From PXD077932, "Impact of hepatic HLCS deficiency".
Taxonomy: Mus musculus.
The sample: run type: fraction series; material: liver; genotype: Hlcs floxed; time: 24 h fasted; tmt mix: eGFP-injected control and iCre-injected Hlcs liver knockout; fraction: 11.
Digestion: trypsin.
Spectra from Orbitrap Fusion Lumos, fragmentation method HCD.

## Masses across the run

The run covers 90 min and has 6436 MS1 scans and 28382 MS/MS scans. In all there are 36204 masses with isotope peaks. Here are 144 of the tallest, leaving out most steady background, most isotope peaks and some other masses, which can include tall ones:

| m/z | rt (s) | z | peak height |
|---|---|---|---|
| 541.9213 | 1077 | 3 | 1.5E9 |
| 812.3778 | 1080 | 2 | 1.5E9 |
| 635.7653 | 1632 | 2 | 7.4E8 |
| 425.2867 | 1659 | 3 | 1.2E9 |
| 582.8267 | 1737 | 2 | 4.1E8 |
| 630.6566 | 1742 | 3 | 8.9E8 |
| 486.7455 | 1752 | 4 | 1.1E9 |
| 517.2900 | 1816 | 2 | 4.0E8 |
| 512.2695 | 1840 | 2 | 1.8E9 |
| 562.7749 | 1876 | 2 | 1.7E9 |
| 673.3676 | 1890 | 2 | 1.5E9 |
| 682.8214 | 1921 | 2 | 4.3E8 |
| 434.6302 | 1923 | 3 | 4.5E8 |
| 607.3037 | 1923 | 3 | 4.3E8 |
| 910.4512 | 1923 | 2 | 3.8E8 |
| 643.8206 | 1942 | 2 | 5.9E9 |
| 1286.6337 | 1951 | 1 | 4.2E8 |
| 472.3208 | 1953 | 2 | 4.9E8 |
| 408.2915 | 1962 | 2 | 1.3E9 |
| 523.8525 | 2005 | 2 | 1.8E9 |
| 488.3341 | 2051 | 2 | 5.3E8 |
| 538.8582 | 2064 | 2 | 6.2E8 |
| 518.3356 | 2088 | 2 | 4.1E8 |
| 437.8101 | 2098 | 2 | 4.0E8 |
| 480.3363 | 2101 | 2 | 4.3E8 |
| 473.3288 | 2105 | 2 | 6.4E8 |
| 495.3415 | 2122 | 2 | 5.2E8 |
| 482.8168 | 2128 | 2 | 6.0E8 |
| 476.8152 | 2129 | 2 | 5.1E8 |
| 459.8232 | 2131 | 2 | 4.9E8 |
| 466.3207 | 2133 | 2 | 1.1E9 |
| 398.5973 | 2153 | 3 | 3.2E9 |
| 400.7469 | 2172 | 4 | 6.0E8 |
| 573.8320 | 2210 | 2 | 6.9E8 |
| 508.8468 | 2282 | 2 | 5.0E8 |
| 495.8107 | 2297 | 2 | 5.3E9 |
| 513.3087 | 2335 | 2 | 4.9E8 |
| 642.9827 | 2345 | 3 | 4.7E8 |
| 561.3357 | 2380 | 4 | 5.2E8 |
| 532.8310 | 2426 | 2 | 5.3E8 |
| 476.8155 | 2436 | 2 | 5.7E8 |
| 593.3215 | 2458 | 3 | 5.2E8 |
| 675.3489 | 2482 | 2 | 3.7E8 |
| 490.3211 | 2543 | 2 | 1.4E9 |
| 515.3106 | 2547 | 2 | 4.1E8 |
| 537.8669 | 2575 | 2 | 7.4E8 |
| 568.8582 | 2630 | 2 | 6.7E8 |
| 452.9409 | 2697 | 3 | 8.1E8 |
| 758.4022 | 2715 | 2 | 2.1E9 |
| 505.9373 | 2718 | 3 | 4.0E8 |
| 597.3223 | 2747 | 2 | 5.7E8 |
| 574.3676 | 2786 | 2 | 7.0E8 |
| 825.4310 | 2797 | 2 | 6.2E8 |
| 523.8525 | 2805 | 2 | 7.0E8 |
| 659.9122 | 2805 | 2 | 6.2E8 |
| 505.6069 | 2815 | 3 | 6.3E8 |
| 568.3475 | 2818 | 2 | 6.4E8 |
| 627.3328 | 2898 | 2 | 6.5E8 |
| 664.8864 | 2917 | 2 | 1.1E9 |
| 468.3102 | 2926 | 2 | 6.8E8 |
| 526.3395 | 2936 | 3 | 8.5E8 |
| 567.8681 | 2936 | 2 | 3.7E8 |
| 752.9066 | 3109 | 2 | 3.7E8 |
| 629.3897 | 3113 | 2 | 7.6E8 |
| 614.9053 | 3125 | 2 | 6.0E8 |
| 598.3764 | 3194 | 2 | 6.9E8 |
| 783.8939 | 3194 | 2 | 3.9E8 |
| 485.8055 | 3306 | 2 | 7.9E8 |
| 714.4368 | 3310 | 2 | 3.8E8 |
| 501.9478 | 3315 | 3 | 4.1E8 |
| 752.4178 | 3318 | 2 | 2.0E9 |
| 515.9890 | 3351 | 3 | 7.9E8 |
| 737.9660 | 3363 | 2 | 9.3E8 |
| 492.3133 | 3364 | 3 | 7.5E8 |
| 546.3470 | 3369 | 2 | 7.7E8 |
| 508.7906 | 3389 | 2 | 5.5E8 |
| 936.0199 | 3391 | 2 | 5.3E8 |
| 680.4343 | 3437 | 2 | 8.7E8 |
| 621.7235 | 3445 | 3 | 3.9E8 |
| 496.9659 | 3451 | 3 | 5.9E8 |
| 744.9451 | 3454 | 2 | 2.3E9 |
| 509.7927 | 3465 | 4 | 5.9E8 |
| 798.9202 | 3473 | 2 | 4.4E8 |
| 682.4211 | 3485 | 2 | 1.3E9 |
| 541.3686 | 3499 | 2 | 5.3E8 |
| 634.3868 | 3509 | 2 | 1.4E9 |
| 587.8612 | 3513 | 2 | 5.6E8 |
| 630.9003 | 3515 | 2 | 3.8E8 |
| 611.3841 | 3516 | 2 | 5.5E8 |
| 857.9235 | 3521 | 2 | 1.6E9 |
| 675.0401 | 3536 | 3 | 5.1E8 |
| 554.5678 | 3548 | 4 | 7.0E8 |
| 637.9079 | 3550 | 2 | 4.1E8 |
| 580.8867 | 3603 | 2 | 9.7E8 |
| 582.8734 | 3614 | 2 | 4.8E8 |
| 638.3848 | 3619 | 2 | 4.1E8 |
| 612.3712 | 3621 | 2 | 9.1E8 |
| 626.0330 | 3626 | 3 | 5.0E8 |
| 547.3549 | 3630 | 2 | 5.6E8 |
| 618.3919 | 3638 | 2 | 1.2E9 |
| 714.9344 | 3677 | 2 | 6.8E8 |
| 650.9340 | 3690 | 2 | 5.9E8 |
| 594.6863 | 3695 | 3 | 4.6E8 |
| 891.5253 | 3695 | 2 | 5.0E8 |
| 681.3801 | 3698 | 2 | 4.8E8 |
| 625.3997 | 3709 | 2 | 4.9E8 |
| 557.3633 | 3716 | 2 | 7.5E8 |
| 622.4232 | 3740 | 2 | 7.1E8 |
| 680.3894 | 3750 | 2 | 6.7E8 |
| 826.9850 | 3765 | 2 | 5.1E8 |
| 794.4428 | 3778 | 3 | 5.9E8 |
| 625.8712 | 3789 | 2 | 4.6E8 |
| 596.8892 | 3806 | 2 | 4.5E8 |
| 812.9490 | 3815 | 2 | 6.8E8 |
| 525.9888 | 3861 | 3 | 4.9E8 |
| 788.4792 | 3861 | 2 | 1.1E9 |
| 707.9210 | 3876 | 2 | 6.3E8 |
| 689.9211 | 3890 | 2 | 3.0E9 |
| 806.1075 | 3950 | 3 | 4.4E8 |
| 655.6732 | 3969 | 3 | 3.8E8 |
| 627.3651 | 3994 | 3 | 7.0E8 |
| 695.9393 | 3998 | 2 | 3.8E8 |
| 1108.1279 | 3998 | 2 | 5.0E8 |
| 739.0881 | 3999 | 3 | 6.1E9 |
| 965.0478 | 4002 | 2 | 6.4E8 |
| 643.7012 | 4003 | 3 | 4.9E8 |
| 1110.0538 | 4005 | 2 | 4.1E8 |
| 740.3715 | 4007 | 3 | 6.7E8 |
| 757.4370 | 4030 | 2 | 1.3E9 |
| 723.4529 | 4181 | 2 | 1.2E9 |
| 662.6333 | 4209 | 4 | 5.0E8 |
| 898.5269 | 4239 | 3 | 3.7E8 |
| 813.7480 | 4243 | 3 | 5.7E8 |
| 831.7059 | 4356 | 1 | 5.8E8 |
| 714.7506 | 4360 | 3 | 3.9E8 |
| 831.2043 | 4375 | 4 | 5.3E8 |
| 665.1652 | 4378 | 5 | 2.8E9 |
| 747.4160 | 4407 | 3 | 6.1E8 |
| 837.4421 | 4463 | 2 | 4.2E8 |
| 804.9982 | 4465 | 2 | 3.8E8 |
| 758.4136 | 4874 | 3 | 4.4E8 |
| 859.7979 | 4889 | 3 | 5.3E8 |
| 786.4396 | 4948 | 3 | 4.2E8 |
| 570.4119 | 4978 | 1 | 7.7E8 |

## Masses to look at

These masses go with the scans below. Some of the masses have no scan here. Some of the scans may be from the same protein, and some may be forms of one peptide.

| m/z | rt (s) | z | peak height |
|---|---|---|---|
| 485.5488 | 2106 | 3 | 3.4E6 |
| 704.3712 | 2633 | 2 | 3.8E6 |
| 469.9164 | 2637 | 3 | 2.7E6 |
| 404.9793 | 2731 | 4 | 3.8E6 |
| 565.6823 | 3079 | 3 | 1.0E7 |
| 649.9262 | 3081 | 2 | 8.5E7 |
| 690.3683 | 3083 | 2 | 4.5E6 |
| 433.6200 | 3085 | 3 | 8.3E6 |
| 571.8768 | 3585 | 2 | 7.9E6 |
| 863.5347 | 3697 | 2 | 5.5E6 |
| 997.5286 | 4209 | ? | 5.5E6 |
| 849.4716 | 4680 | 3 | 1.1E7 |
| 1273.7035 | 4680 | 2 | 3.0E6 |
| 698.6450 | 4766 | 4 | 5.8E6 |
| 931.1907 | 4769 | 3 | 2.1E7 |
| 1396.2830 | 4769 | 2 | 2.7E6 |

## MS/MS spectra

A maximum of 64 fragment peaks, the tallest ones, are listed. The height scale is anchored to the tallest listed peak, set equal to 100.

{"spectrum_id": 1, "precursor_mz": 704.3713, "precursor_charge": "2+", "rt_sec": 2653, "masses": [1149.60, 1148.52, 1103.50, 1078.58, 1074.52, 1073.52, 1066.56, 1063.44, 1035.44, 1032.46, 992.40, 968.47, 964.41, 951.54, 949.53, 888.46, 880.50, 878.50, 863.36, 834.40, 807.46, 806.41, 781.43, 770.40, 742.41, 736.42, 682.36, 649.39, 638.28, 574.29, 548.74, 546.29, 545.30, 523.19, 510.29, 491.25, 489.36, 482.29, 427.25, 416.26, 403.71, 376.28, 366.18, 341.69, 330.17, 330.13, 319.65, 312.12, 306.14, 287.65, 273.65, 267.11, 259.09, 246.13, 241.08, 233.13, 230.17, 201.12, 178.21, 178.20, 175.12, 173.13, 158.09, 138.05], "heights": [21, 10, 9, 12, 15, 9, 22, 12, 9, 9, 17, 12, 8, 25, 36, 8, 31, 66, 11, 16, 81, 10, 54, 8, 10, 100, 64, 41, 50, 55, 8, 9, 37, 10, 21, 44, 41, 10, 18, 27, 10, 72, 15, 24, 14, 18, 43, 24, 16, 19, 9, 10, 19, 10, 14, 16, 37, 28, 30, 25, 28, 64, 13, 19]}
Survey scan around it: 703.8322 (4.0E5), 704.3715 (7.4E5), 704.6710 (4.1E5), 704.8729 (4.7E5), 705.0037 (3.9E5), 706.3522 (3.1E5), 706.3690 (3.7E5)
Sequence: SIEEAAASC(cam)IK(tmt)
Probability: 0.99
Source protein: Acetyl-coenzyme A thioesterase (Acot12, Q9DBK0)
Explained peaks: 376.28 y1, 489.36 y2, 649.39 y3, 736.42 y4, 807.46 y5, 878.50 y6, 949.53 y7, 1078.58 y8, 201.12 b2, 330.17 b3, 1032.46 b10, 173.13 a2, 312.12 internal EEA-H2O, 330.13 internal EEA, 230.17 cleaved tag

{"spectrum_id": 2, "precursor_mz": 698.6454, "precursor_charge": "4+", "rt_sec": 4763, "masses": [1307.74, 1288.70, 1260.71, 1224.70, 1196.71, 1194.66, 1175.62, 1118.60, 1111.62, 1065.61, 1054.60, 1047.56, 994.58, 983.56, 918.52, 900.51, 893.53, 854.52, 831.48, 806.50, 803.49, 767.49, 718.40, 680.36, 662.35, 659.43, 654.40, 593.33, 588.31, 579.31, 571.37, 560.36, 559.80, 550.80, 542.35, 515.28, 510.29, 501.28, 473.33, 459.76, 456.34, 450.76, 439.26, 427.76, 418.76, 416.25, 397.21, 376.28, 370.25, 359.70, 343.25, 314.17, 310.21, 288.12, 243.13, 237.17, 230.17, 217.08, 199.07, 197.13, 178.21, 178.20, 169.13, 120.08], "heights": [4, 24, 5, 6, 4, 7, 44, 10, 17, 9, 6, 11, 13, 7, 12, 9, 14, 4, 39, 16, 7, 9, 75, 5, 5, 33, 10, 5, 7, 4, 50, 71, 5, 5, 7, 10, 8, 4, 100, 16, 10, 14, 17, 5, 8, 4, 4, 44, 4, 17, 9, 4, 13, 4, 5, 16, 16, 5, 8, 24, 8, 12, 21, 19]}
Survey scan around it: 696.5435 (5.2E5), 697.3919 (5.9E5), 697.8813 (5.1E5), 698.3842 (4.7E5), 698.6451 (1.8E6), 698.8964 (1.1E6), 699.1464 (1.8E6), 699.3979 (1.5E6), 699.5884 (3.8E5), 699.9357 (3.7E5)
Sequence: (tmt)-LIDM(ox)LSEAGLPVIEATSFVSPK(tmt)
Probability: 0.99
Source protein: Hydroxymethylglutaryl-CoA lyase, mitochondrial (Hmgcl, P38060)
Explained peaks: 376.28 y1, 473.33 y2, 237.17 y2++, 560.36 y3, 659.43 y4, 806.50 y5, 893.53 y6, 994.58 y7, 1065.61 y8, 1194.66 y9, 1307.74 y10, 343.25 b1, 456.34 b2, 571.37 b3, 718.40 b4, 831.48 b5, 918.52 b6, 1047.56 b7, 1118.60 b8, 1175.62 b9, 1288.70 b10, 542.35 y3-H2O, 654.40 b4-CH4SO, 767.49 b5-CH4SO, 854.52 b6-CH4SO, 900.51 b6-H2O, 983.56 b7-CH4SO, 1054.60 b8-CH4SO, 1111.62 b9-CH4SO, 1224.70 b10-CH4SO, 803.49 a5, 1260.71 a10, 169.13 internal PV-CO, 197.13 internal PV, 199.07 internal SE-H2O, 217.08 internal SE, 243.13 internal IE, 288.12 internal SEA, 310.21 internal LPV, 314.17 internal IEA, 439.26 internal PVIE, 510.29 internal PVIEA, 120.08 imm. F, 230.17 cleaved tag

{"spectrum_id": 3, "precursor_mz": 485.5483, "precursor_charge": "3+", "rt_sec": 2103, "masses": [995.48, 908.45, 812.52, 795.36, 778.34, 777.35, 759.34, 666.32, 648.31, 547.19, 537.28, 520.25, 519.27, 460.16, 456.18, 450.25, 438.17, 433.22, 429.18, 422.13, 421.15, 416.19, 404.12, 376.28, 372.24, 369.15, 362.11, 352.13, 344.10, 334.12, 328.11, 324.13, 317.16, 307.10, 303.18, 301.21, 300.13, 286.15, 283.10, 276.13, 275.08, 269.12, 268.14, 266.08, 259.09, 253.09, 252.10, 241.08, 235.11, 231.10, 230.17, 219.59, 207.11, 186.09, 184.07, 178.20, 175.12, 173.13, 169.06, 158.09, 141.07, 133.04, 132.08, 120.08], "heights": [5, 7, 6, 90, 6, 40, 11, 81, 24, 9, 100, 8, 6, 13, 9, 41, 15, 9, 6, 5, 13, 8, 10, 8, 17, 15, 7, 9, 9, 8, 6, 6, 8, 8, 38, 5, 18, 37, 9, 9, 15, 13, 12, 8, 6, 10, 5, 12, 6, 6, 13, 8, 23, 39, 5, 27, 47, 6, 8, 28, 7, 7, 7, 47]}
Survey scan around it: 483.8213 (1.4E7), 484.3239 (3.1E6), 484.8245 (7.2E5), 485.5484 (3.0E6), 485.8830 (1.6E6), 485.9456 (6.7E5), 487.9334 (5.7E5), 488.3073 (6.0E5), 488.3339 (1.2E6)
Sequence: NANC(cam)SIEESFQR
Probability: 0.99
Source protein: Hydroxymethylglutaryl-CoA lyase, mitochondrial (Hmgcl, P38060)
Explained peaks: 175.12 y1, 303.18 y2, 450.25 y3, 537.28 y4, 666.32 y5, 795.36 y6, 908.45 y7, 995.48 y8, 186.09 b2, 300.13 b3, 460.16 b4, 547.19 b5, 286.15 y2-NH3, 433.22 y3-NH3, 519.27 y4-H2O, 520.25 y4-NH3, 648.31 y5-H2O, 777.35 y6-H2O, 169.06 b2-NH3, 283.10 b3-NH3, 158.09 a2, 207.11 internal SF-CO, 231.10 internal EE-CO, 235.11 internal SF, 241.08 internal EE-H2O, 259.09 internal EE, 275.08 internal NC(cam), 276.13 internal FQ, 344.10 internal NC(cam)S-H2O, 362.11 internal NC(cam)S, 120.08 imm. F, 133.04 imm. C(cam)

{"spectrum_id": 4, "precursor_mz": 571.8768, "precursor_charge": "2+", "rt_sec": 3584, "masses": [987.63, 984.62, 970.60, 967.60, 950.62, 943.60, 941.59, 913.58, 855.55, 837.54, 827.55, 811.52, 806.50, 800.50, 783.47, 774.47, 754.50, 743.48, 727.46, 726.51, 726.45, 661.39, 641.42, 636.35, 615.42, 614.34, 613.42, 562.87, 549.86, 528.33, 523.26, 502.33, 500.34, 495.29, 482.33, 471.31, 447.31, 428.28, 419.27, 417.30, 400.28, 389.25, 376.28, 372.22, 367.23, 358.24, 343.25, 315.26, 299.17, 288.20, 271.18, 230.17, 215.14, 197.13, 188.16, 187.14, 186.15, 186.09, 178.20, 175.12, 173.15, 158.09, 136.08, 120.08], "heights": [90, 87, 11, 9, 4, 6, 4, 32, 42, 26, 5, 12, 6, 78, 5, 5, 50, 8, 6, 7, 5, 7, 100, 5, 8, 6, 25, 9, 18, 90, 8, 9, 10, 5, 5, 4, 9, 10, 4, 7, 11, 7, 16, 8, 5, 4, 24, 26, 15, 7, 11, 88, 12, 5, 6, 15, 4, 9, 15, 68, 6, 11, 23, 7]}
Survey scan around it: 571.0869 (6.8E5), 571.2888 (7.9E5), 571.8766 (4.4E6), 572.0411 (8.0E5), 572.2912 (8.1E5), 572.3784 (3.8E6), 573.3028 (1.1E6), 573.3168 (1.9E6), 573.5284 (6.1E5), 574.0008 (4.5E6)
Sequence: (tmt)-IGQIITIR
Probability: 0.99
Source protein: Acetyl-coenzyme A thioesterase (Acot12, Q9DBK0)
Explained peaks: 175.12 y1, 288.20 y2, 389.25 y3, 502.33 y4, 615.42 y5, 743.48 y6, 800.50 y7, 343.25 b1, 400.28 b2, 528.33 b3, 641.42 b4, 754.50 b5, 855.55 b6, 158.09 y1-NH3, 271.18 y2-NH3, 372.22 y3-NH3, 726.45 y6-NH3, 783.47 y7-NH3, 837.54 b6-H2O, 950.62 b7-H2O, 315.26 a1, 500.34 a3, 613.42 a4, 726.51 a5, 827.55 a6, 562.87 p-H2O++, 186.09 internal GQ, 187.14 internal IT-CO, 197.13 internal IT-H2O, 215.14 internal IT, 299.17 internal GQI, 230.17 cleaved tag

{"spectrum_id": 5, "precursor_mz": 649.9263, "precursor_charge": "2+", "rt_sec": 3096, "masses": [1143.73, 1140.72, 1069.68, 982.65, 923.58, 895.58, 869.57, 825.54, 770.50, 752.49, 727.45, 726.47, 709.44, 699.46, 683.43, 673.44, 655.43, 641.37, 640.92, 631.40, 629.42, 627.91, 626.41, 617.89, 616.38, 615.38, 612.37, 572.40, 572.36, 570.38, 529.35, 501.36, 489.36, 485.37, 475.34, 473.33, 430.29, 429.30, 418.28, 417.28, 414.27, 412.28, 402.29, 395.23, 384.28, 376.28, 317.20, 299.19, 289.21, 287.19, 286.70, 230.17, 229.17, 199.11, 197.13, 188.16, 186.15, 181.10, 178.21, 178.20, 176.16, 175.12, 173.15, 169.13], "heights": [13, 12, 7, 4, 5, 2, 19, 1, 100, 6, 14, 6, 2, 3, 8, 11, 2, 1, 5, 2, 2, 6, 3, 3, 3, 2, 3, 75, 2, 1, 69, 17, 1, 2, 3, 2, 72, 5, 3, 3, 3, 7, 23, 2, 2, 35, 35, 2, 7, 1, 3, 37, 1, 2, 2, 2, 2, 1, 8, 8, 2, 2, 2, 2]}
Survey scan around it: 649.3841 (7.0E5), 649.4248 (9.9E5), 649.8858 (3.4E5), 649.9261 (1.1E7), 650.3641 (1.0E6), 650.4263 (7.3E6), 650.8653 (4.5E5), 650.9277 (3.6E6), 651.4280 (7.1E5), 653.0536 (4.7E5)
Sequence: (tmt)-SIVPTPVK(tmt)
Probability: 0.99
Source protein: Hydroxymethylglutaryl-CoA lyase, mitochondrial (Hmgcl, P38060)
Explained peaks: 376.28 y1, 475.34 y2, 572.40 y3, 673.44 y4, 770.50 y5, 869.57 y6, 982.65 y7, 317.20 b1, 430.29 b2, 529.35 b3, 626.41 b4, 727.45 b5, 923.58 b7, 655.43 y4-H2O, 752.49 y5-H2O, 412.28 b2-H2O, 709.44 b5-H2O, 289.21 a1, 402.29 a2, 501.36 a3, 699.46 a5, 895.58 a7, 640.92 p-H2O++, 169.13 internal VP-CO, 181.10 internal PT-H2O, 197.13 internal VP, 199.11 internal PT, 395.23 internal VPTP, 230.17 cleaved tag

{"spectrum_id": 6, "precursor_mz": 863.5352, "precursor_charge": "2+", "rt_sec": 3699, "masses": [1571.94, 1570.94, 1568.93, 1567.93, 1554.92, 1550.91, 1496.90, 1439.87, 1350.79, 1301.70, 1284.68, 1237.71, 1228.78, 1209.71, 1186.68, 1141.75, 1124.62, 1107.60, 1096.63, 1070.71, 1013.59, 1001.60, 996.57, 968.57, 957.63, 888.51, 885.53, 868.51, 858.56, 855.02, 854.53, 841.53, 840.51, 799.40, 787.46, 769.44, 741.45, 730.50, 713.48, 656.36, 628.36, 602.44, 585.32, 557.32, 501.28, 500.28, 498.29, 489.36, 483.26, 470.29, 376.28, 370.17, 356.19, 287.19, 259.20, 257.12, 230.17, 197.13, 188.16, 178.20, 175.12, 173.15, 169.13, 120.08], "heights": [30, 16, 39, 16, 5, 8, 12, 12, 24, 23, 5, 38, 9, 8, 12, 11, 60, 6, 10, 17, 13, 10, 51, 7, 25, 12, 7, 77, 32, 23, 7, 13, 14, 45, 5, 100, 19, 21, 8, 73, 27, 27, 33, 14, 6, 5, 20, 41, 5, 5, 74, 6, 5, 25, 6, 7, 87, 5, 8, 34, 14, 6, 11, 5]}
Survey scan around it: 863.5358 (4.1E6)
Sequence: (tmt)-GPNSALVQQLIK(tmt)
Probability: 0.99
Source protein: Serine/threonine-protein phosphatase 6 regulatory subunit 3 (Ppp6r3, Q922D4)
Explained peaks: 376.28 y1, 489.36 y2, 602.44 y3, 730.50 y4, 858.56 y5, 957.63 y6, 1070.71 y7, 1141.75 y8, 1228.78 y9, 1439.87 y11, 287.19 b1, 498.29 b3, 585.32 b4, 656.36 b5, 769.44 b6, 868.51 b7, 996.57 b8, 1124.62 b9, 1237.71 b10, 1350.79 b11, 713.48 y4-NH3, 841.53 y5-NH3, 1107.60 b9-NH3, 259.20 a1, 470.29 a3, 557.32 a4, 628.36 a5, 741.45 a6, 840.51 a7, 968.57 a8, 1096.63 a9, 1209.71 a10, 854.53 p-H2O++, 855.02 p-NH3++, 257.12 internal QQ, 356.19 internal VQQ, 370.17 internal PNSA, 483.26 internal PNSAL, 230.17 cleaved tag

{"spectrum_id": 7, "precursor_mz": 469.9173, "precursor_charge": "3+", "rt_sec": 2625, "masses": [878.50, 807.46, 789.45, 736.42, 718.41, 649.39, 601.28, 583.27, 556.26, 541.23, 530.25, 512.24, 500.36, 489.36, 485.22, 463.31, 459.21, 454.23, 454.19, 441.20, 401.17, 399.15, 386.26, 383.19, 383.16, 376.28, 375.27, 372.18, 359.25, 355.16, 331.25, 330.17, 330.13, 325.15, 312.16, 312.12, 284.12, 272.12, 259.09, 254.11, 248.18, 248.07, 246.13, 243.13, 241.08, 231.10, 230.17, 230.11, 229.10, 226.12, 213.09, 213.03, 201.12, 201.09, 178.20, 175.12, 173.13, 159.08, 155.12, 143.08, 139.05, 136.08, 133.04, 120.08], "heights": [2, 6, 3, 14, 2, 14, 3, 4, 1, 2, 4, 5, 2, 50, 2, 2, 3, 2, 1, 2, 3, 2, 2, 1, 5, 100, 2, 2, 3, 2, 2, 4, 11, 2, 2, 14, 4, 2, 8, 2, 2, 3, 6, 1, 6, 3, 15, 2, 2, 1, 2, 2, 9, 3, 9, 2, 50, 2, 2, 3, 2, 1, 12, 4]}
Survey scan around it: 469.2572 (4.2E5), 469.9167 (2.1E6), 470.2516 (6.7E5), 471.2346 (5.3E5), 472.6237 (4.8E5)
Same neutral mass as scan 1, in a different charge state and at about the same time. Recurring here: that scan's b2, b3, y1, y2, y3, y4, y5 and y6.
Sequence: SIEEAAASC(cam)IK(tmt)
Probability: 0.99
Source protein: Acetyl-coenzyme A thioesterase (Acot12, Q9DBK0)
Explained peaks: 376.28 y1, 489.36 y2, 649.39 y3, 736.42 y4, 807.46 y5, 878.50 y6, 201.12 b2, 330.17 b3, 459.21 b4, 530.25 b5, 601.28 b6, 359.25 y1-NH3, 718.41 y4-H2O, 789.45 y5-H2O, 312.16 b3-H2O, 441.20 b4-H2O, 512.24 b5-H2O, 583.27 b6-H2O, 173.13 a2, 143.08 internal AA, 159.08 internal AS, 201.09 internal EA, 230.11 internal AAS, 231.10 internal EE-CO, 241.08 internal EE-H2O, 243.13 internal IE, 248.07 internal SC(cam), 254.11 internal EAA-H2O, 259.09 internal EE, 272.12 internal EAA, 312.12 internal EEA-H2O, 330.13 internal EEA, 372.18 internal IEE, 401.17 internal EEAA, 133.04 imm. C(cam), 230.17 cleaved tag

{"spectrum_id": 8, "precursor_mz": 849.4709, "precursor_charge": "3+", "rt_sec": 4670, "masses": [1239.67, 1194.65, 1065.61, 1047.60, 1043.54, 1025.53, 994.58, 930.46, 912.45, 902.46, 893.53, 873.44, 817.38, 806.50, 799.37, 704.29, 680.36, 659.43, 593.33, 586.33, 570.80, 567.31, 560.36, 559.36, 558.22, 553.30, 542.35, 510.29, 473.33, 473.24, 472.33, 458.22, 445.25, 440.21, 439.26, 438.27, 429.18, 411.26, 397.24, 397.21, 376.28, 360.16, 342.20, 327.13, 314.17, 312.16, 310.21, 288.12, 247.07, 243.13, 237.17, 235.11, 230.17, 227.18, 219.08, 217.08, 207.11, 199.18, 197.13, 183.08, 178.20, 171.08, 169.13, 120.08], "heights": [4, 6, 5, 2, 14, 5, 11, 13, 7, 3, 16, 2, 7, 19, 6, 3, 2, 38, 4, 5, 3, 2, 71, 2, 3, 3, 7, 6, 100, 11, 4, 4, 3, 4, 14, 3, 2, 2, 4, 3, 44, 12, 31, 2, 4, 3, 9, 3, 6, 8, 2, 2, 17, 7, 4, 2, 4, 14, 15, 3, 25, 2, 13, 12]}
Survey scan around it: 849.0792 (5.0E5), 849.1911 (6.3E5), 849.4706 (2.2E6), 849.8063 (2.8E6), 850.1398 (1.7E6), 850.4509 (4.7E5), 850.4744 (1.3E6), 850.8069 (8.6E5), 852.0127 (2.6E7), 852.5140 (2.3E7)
Compared with scan 2, the neutral mass is about 245.16 Da lighter. Recurring here: scan 2's y2++, y3, y4, y5, y6, y7, y8 and y9. Shifted by that mass: scan 2's b4 to 473.24, b5 to 586.33, b8 to 873.44, b9 to 930.46, b10 to 1043.54.
Sequence: LIDMLSEAGLPVIEATSFVSPK(tmt)
Probability: 0.99
Source protein: Hydroxymethylglutaryl-CoA lyase, mitochondrial (Hmgcl, P38060)
Explained peaks: 376.28 y1, 473.33 y2, 237.17 y2++, 560.36 y3, 659.43 y4, 806.50 y5, 893.53 y6, 994.58 y7, 1065.61 y8, 1194.65 y9, 227.18 b2, 342.20 b3, 473.24 b4, 586.33 b5, 873.44 b8, 930.46 b9, 1043.54 b10, 1239.67 b12, 542.35 y3-H2O, 1047.60 y8-H2O, 912.45 b9-H2O, 1025.53 b10-H2O, 199.18 a2, 445.25 a4, 902.46 a9, 169.13 internal PV-CO, 197.13 internal PV, 207.11 internal SF-CO, 217.08 internal SE, 219.08 internal DM-CO, 235.11 internal SF, 243.13 internal IE, 247.07 internal DM, 288.12 internal SEA, 310.21 internal LPV, 314.17 internal IEA, 360.16 internal IDM, 439.26 internal PVIE, 510.29 internal PVIEA, 120.08 imm. F, 230.17 cleaved tag

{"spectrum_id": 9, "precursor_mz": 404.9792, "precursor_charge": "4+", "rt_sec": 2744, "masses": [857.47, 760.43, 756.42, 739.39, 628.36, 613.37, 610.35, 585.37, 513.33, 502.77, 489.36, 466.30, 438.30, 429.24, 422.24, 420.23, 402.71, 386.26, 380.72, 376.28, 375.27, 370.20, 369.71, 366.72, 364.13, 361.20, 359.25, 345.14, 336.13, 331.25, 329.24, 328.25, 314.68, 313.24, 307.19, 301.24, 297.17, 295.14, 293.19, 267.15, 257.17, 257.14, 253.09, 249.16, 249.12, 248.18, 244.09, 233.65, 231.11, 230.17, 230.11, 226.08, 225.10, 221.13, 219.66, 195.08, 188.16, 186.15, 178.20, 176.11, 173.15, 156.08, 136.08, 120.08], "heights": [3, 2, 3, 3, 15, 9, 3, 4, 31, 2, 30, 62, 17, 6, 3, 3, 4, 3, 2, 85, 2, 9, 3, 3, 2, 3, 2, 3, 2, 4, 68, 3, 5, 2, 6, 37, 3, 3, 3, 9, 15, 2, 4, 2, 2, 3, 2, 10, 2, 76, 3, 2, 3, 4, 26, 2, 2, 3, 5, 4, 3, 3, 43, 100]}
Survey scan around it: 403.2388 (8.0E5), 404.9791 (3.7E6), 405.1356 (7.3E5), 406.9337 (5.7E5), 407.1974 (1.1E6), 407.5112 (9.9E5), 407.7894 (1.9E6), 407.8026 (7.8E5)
Sequence: (tmt)-VHFFTQDHK(tmt)
Probability: 0.99
Source protein: Protein phosphatase 1A (Ppm1a, P49443)
Explained peaks: 376.28 y1, 513.33 y2, 257.17 y2++, 628.36 y3, 314.68 y3++, 756.42 y4, 857.47 y5, 429.24 y5++, 502.77 y6++, 329.24 b1, 466.30 b2, 233.65 b2++, 613.37 b3, 307.19 b3++, 760.43 b4, 380.72 b4++, 359.25 y1-NH3, 610.35 y3-H2O, 739.39 y4-NH3, 369.71 y4-H2O++, 370.20 y4-NH3++, 420.23 y5-H2O++, 422.24 b5-H2O++, 301.24 a1, 438.30 a2, 585.37 a3, 221.13 internal FT-CO, 225.10 internal DH-CO, 230.11 internal TQ, 231.11 internal FT-H2O, 244.09 internal QD, 249.12 internal FT, 253.09 internal DH, 267.15 internal FF-CO, 295.14 internal FF, 345.14 internal TQD, 120.08 imm. F, 230.17 cleaved tag

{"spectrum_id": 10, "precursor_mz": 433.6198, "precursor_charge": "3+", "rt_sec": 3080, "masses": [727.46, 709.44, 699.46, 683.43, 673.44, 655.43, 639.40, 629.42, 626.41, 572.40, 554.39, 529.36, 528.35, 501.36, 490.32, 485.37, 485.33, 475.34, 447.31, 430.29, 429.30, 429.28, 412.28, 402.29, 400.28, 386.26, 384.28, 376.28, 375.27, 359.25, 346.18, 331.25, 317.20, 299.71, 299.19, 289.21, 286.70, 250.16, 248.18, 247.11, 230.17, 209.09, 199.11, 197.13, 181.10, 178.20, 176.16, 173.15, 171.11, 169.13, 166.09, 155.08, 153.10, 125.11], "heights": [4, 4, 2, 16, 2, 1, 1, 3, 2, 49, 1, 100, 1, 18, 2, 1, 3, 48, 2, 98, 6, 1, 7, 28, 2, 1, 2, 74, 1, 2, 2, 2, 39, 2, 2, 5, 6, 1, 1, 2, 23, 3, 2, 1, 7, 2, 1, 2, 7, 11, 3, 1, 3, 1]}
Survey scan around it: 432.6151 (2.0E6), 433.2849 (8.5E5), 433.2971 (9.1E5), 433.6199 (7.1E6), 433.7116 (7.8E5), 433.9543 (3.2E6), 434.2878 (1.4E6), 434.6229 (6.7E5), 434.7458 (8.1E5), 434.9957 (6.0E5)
The same neutral mass as scan 5, at another charge and at about the same time. Shared peaks include that scan's b2, b3, b4, b5, y1, y2, y3 and y4.
Sequence: (tmt)-SIVPTPVK(tmt)
Probability: 0.99
Source protein: Hydroxymethylglutaryl-CoA lyase, mitochondrial (Hmgcl, P38060)
Explained peaks: 376.28 y1, 475.34 y2, 572.40 y3, 286.70 y3++, 673.44 y4, 317.20 b1, 430.29 b2, 529.36 b3, 626.41 b4, 727.46 b5, 359.25 y1-NH3, 554.39 y3-H2O, 655.43 y4-H2O, 412.28 b2-H2O, 709.44 b5-H2O, 289.21 a1, 402.29 a2, 501.36 a3, 699.46 a5, 169.13 internal VP-CO, 171.11 internal PT-CO, 181.10 internal PT-H2O, 197.13 internal VP, 199.11 internal PT, 230.17 cleaved tag

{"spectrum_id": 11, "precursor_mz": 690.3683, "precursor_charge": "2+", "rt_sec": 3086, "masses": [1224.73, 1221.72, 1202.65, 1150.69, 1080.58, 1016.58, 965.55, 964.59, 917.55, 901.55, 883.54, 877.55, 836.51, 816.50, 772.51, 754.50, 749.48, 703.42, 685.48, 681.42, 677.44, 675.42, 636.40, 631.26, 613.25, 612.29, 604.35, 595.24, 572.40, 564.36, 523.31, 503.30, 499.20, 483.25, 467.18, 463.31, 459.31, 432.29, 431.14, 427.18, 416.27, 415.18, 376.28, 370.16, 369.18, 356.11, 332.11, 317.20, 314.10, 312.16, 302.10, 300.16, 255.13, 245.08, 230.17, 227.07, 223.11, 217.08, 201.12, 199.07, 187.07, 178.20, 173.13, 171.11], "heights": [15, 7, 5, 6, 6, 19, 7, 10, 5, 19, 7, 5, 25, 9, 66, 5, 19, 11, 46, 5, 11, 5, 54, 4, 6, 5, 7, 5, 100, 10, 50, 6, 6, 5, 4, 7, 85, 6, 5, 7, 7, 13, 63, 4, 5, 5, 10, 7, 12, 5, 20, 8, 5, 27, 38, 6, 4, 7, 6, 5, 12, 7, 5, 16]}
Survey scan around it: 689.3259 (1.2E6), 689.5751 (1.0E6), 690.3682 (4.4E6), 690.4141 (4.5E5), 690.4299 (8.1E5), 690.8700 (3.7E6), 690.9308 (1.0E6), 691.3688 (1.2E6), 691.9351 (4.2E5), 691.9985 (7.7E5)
Sequence: LGEDESLLM(ox)K(tmt)
Probability: 0.99
Source protein: Serine/threonine-protein phosphatase 6 regulatory subunit 3 (Ppp6r3, Q922D4)
Explained peaks: 376.28 y1, 523.31 y2, 636.40 y3, 749.48 y4, 836.51 y5, 965.55 y6, 1080.58 y7, 171.11 b2, 300.16 b3, 415.18 b4, 631.26 b6, 459.31 y2-CH4SO, 572.40 y3-CH4SO, 685.48 y4-CH4SO, 772.51 y5-CH4SO, 901.55 y6-CH4SO, 1016.58 y7-CH4SO, 1202.65 y9-CH4SO, 613.25 b6-H2O, 302.10 internal GED, 314.10 internal DES-H2O, 332.11 internal DES, 431.14 internal GEDE, 230.17 cleaved tag

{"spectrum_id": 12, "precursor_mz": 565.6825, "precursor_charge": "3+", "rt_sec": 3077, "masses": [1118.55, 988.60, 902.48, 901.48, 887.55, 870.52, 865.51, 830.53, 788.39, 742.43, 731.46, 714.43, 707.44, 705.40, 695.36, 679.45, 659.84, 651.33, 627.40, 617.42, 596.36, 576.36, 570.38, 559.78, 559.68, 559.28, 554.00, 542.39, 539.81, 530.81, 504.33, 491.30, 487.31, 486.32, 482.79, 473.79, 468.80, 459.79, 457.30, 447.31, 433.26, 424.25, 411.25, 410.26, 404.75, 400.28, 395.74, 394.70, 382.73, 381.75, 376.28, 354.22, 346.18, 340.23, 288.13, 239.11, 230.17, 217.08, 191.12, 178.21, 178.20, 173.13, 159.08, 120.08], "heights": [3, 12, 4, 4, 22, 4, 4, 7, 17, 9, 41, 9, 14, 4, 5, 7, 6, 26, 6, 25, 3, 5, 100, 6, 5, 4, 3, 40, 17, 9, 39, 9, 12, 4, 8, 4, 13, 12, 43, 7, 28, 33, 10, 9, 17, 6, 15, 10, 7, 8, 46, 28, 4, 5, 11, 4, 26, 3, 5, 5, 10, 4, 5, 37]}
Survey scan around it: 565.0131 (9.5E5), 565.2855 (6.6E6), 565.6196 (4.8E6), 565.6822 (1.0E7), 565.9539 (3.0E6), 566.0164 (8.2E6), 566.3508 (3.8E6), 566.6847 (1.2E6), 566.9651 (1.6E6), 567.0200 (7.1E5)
Sequence: (tmt)-GLGIHTGVNLQK(tmt)
Probability: 0.99
Source protein: Hydroxymethylglutaryl-CoA lyase, mitochondrial (Hmgcl, P38060)
Explained peaks: 376.28 y1, 504.33 y2, 617.42 y3, 731.46 y4, 830.53 y5, 887.55 y6, 988.60 y7, 400.28 b2, 457.30 b3, 570.38 b4, 707.44 b5, 354.22 b5++, 404.75 b6++, 865.51 b7, 433.26 b7++, 482.79 b8++, 539.81 b9++, 596.36 b10++, 486.32 y2-H2O, 487.31 y2-NH3, 714.43 y4-NH3, 870.52 y6-NH3, 395.74 b6-H2O++, 424.25 b7-H2O++, 473.79 b8-H2O++, 530.81 b9-H2O++, 542.39 a4, 679.45 a5, 559.68 p-H2O+++, 159.08 internal TG, 239.11 internal HT, 230.17 cleaved tag

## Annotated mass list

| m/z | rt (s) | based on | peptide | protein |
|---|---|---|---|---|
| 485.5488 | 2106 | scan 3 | NANC(cam)SIEESFQR | Hmgcl |
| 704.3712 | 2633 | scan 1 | SIEEAAASC(cam)IK(tmt) | Acot12 |
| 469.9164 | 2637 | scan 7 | SIEEAAASC(cam)IK(tmt) | Acot12 |
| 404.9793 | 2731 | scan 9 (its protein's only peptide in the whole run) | (tmt)-VHFFTQDHK(tmt) | Ppm1a (rests on one peptide) |
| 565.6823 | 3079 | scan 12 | (tmt)-GLGIHTGVNLQK(tmt) | Hmgcl |
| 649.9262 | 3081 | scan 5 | (tmt)-SIVPTPVK(tmt) | Hmgcl |
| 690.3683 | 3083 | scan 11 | LGEDESLLM(ox)K(tmt) | Ppp6r3 |
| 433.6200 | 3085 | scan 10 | (tmt)-SIVPTPVK(tmt) | Hmgcl |
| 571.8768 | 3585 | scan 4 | (tmt)-IGQIITIR | Acot12 |
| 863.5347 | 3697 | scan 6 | (tmt)-GPNSALVQQLIK(tmt) | Ppp6r3 |
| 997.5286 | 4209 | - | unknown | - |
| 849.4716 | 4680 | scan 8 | LIDMLSEAGLPVIEATSFVSPK(tmt) | Hmgcl |
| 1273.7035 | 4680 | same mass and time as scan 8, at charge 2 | LIDMLSEAGLPVIEATSFVSPK(tmt) | Hmgcl |
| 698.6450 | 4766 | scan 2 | (tmt)-LIDM(ox)LSEAGLPVIEATSFVSPK(tmt) | Hmgcl |
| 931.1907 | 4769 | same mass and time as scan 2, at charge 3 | (tmt)-LIDM(ox)LSEAGLPVIEATSFVSPK(tmt) | Hmgcl |
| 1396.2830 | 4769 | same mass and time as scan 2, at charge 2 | (tmt)-LIDM(ox)LSEAGLPVIEATSFVSPK(tmt) | Hmgcl |

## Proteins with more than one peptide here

- Scans 1, 4 and 7: 2 peptides of Acetyl-coenzyme A thioesterase (Acot12, Q9DBK0). These scans cover residues 68-75 and 532-542 of its 556 residues.
- Scans 2, 3, 5, 8, 10 and 12: 4 peptides of Hydroxymethylglutaryl-CoA lyase, mitochondrial (Hmgcl, P38060). These scans cover residues 49-56, 59-80, 138-149 and 287-298 of its 325 residues.
- Scans 6 and 11: 2 peptides of Serine/threonine-protein phosphatase 6 regulatory subunit 3 (Ppp6r3, Q922D4). These scans cover residues 96-105 and 475-486 of its 844 residues.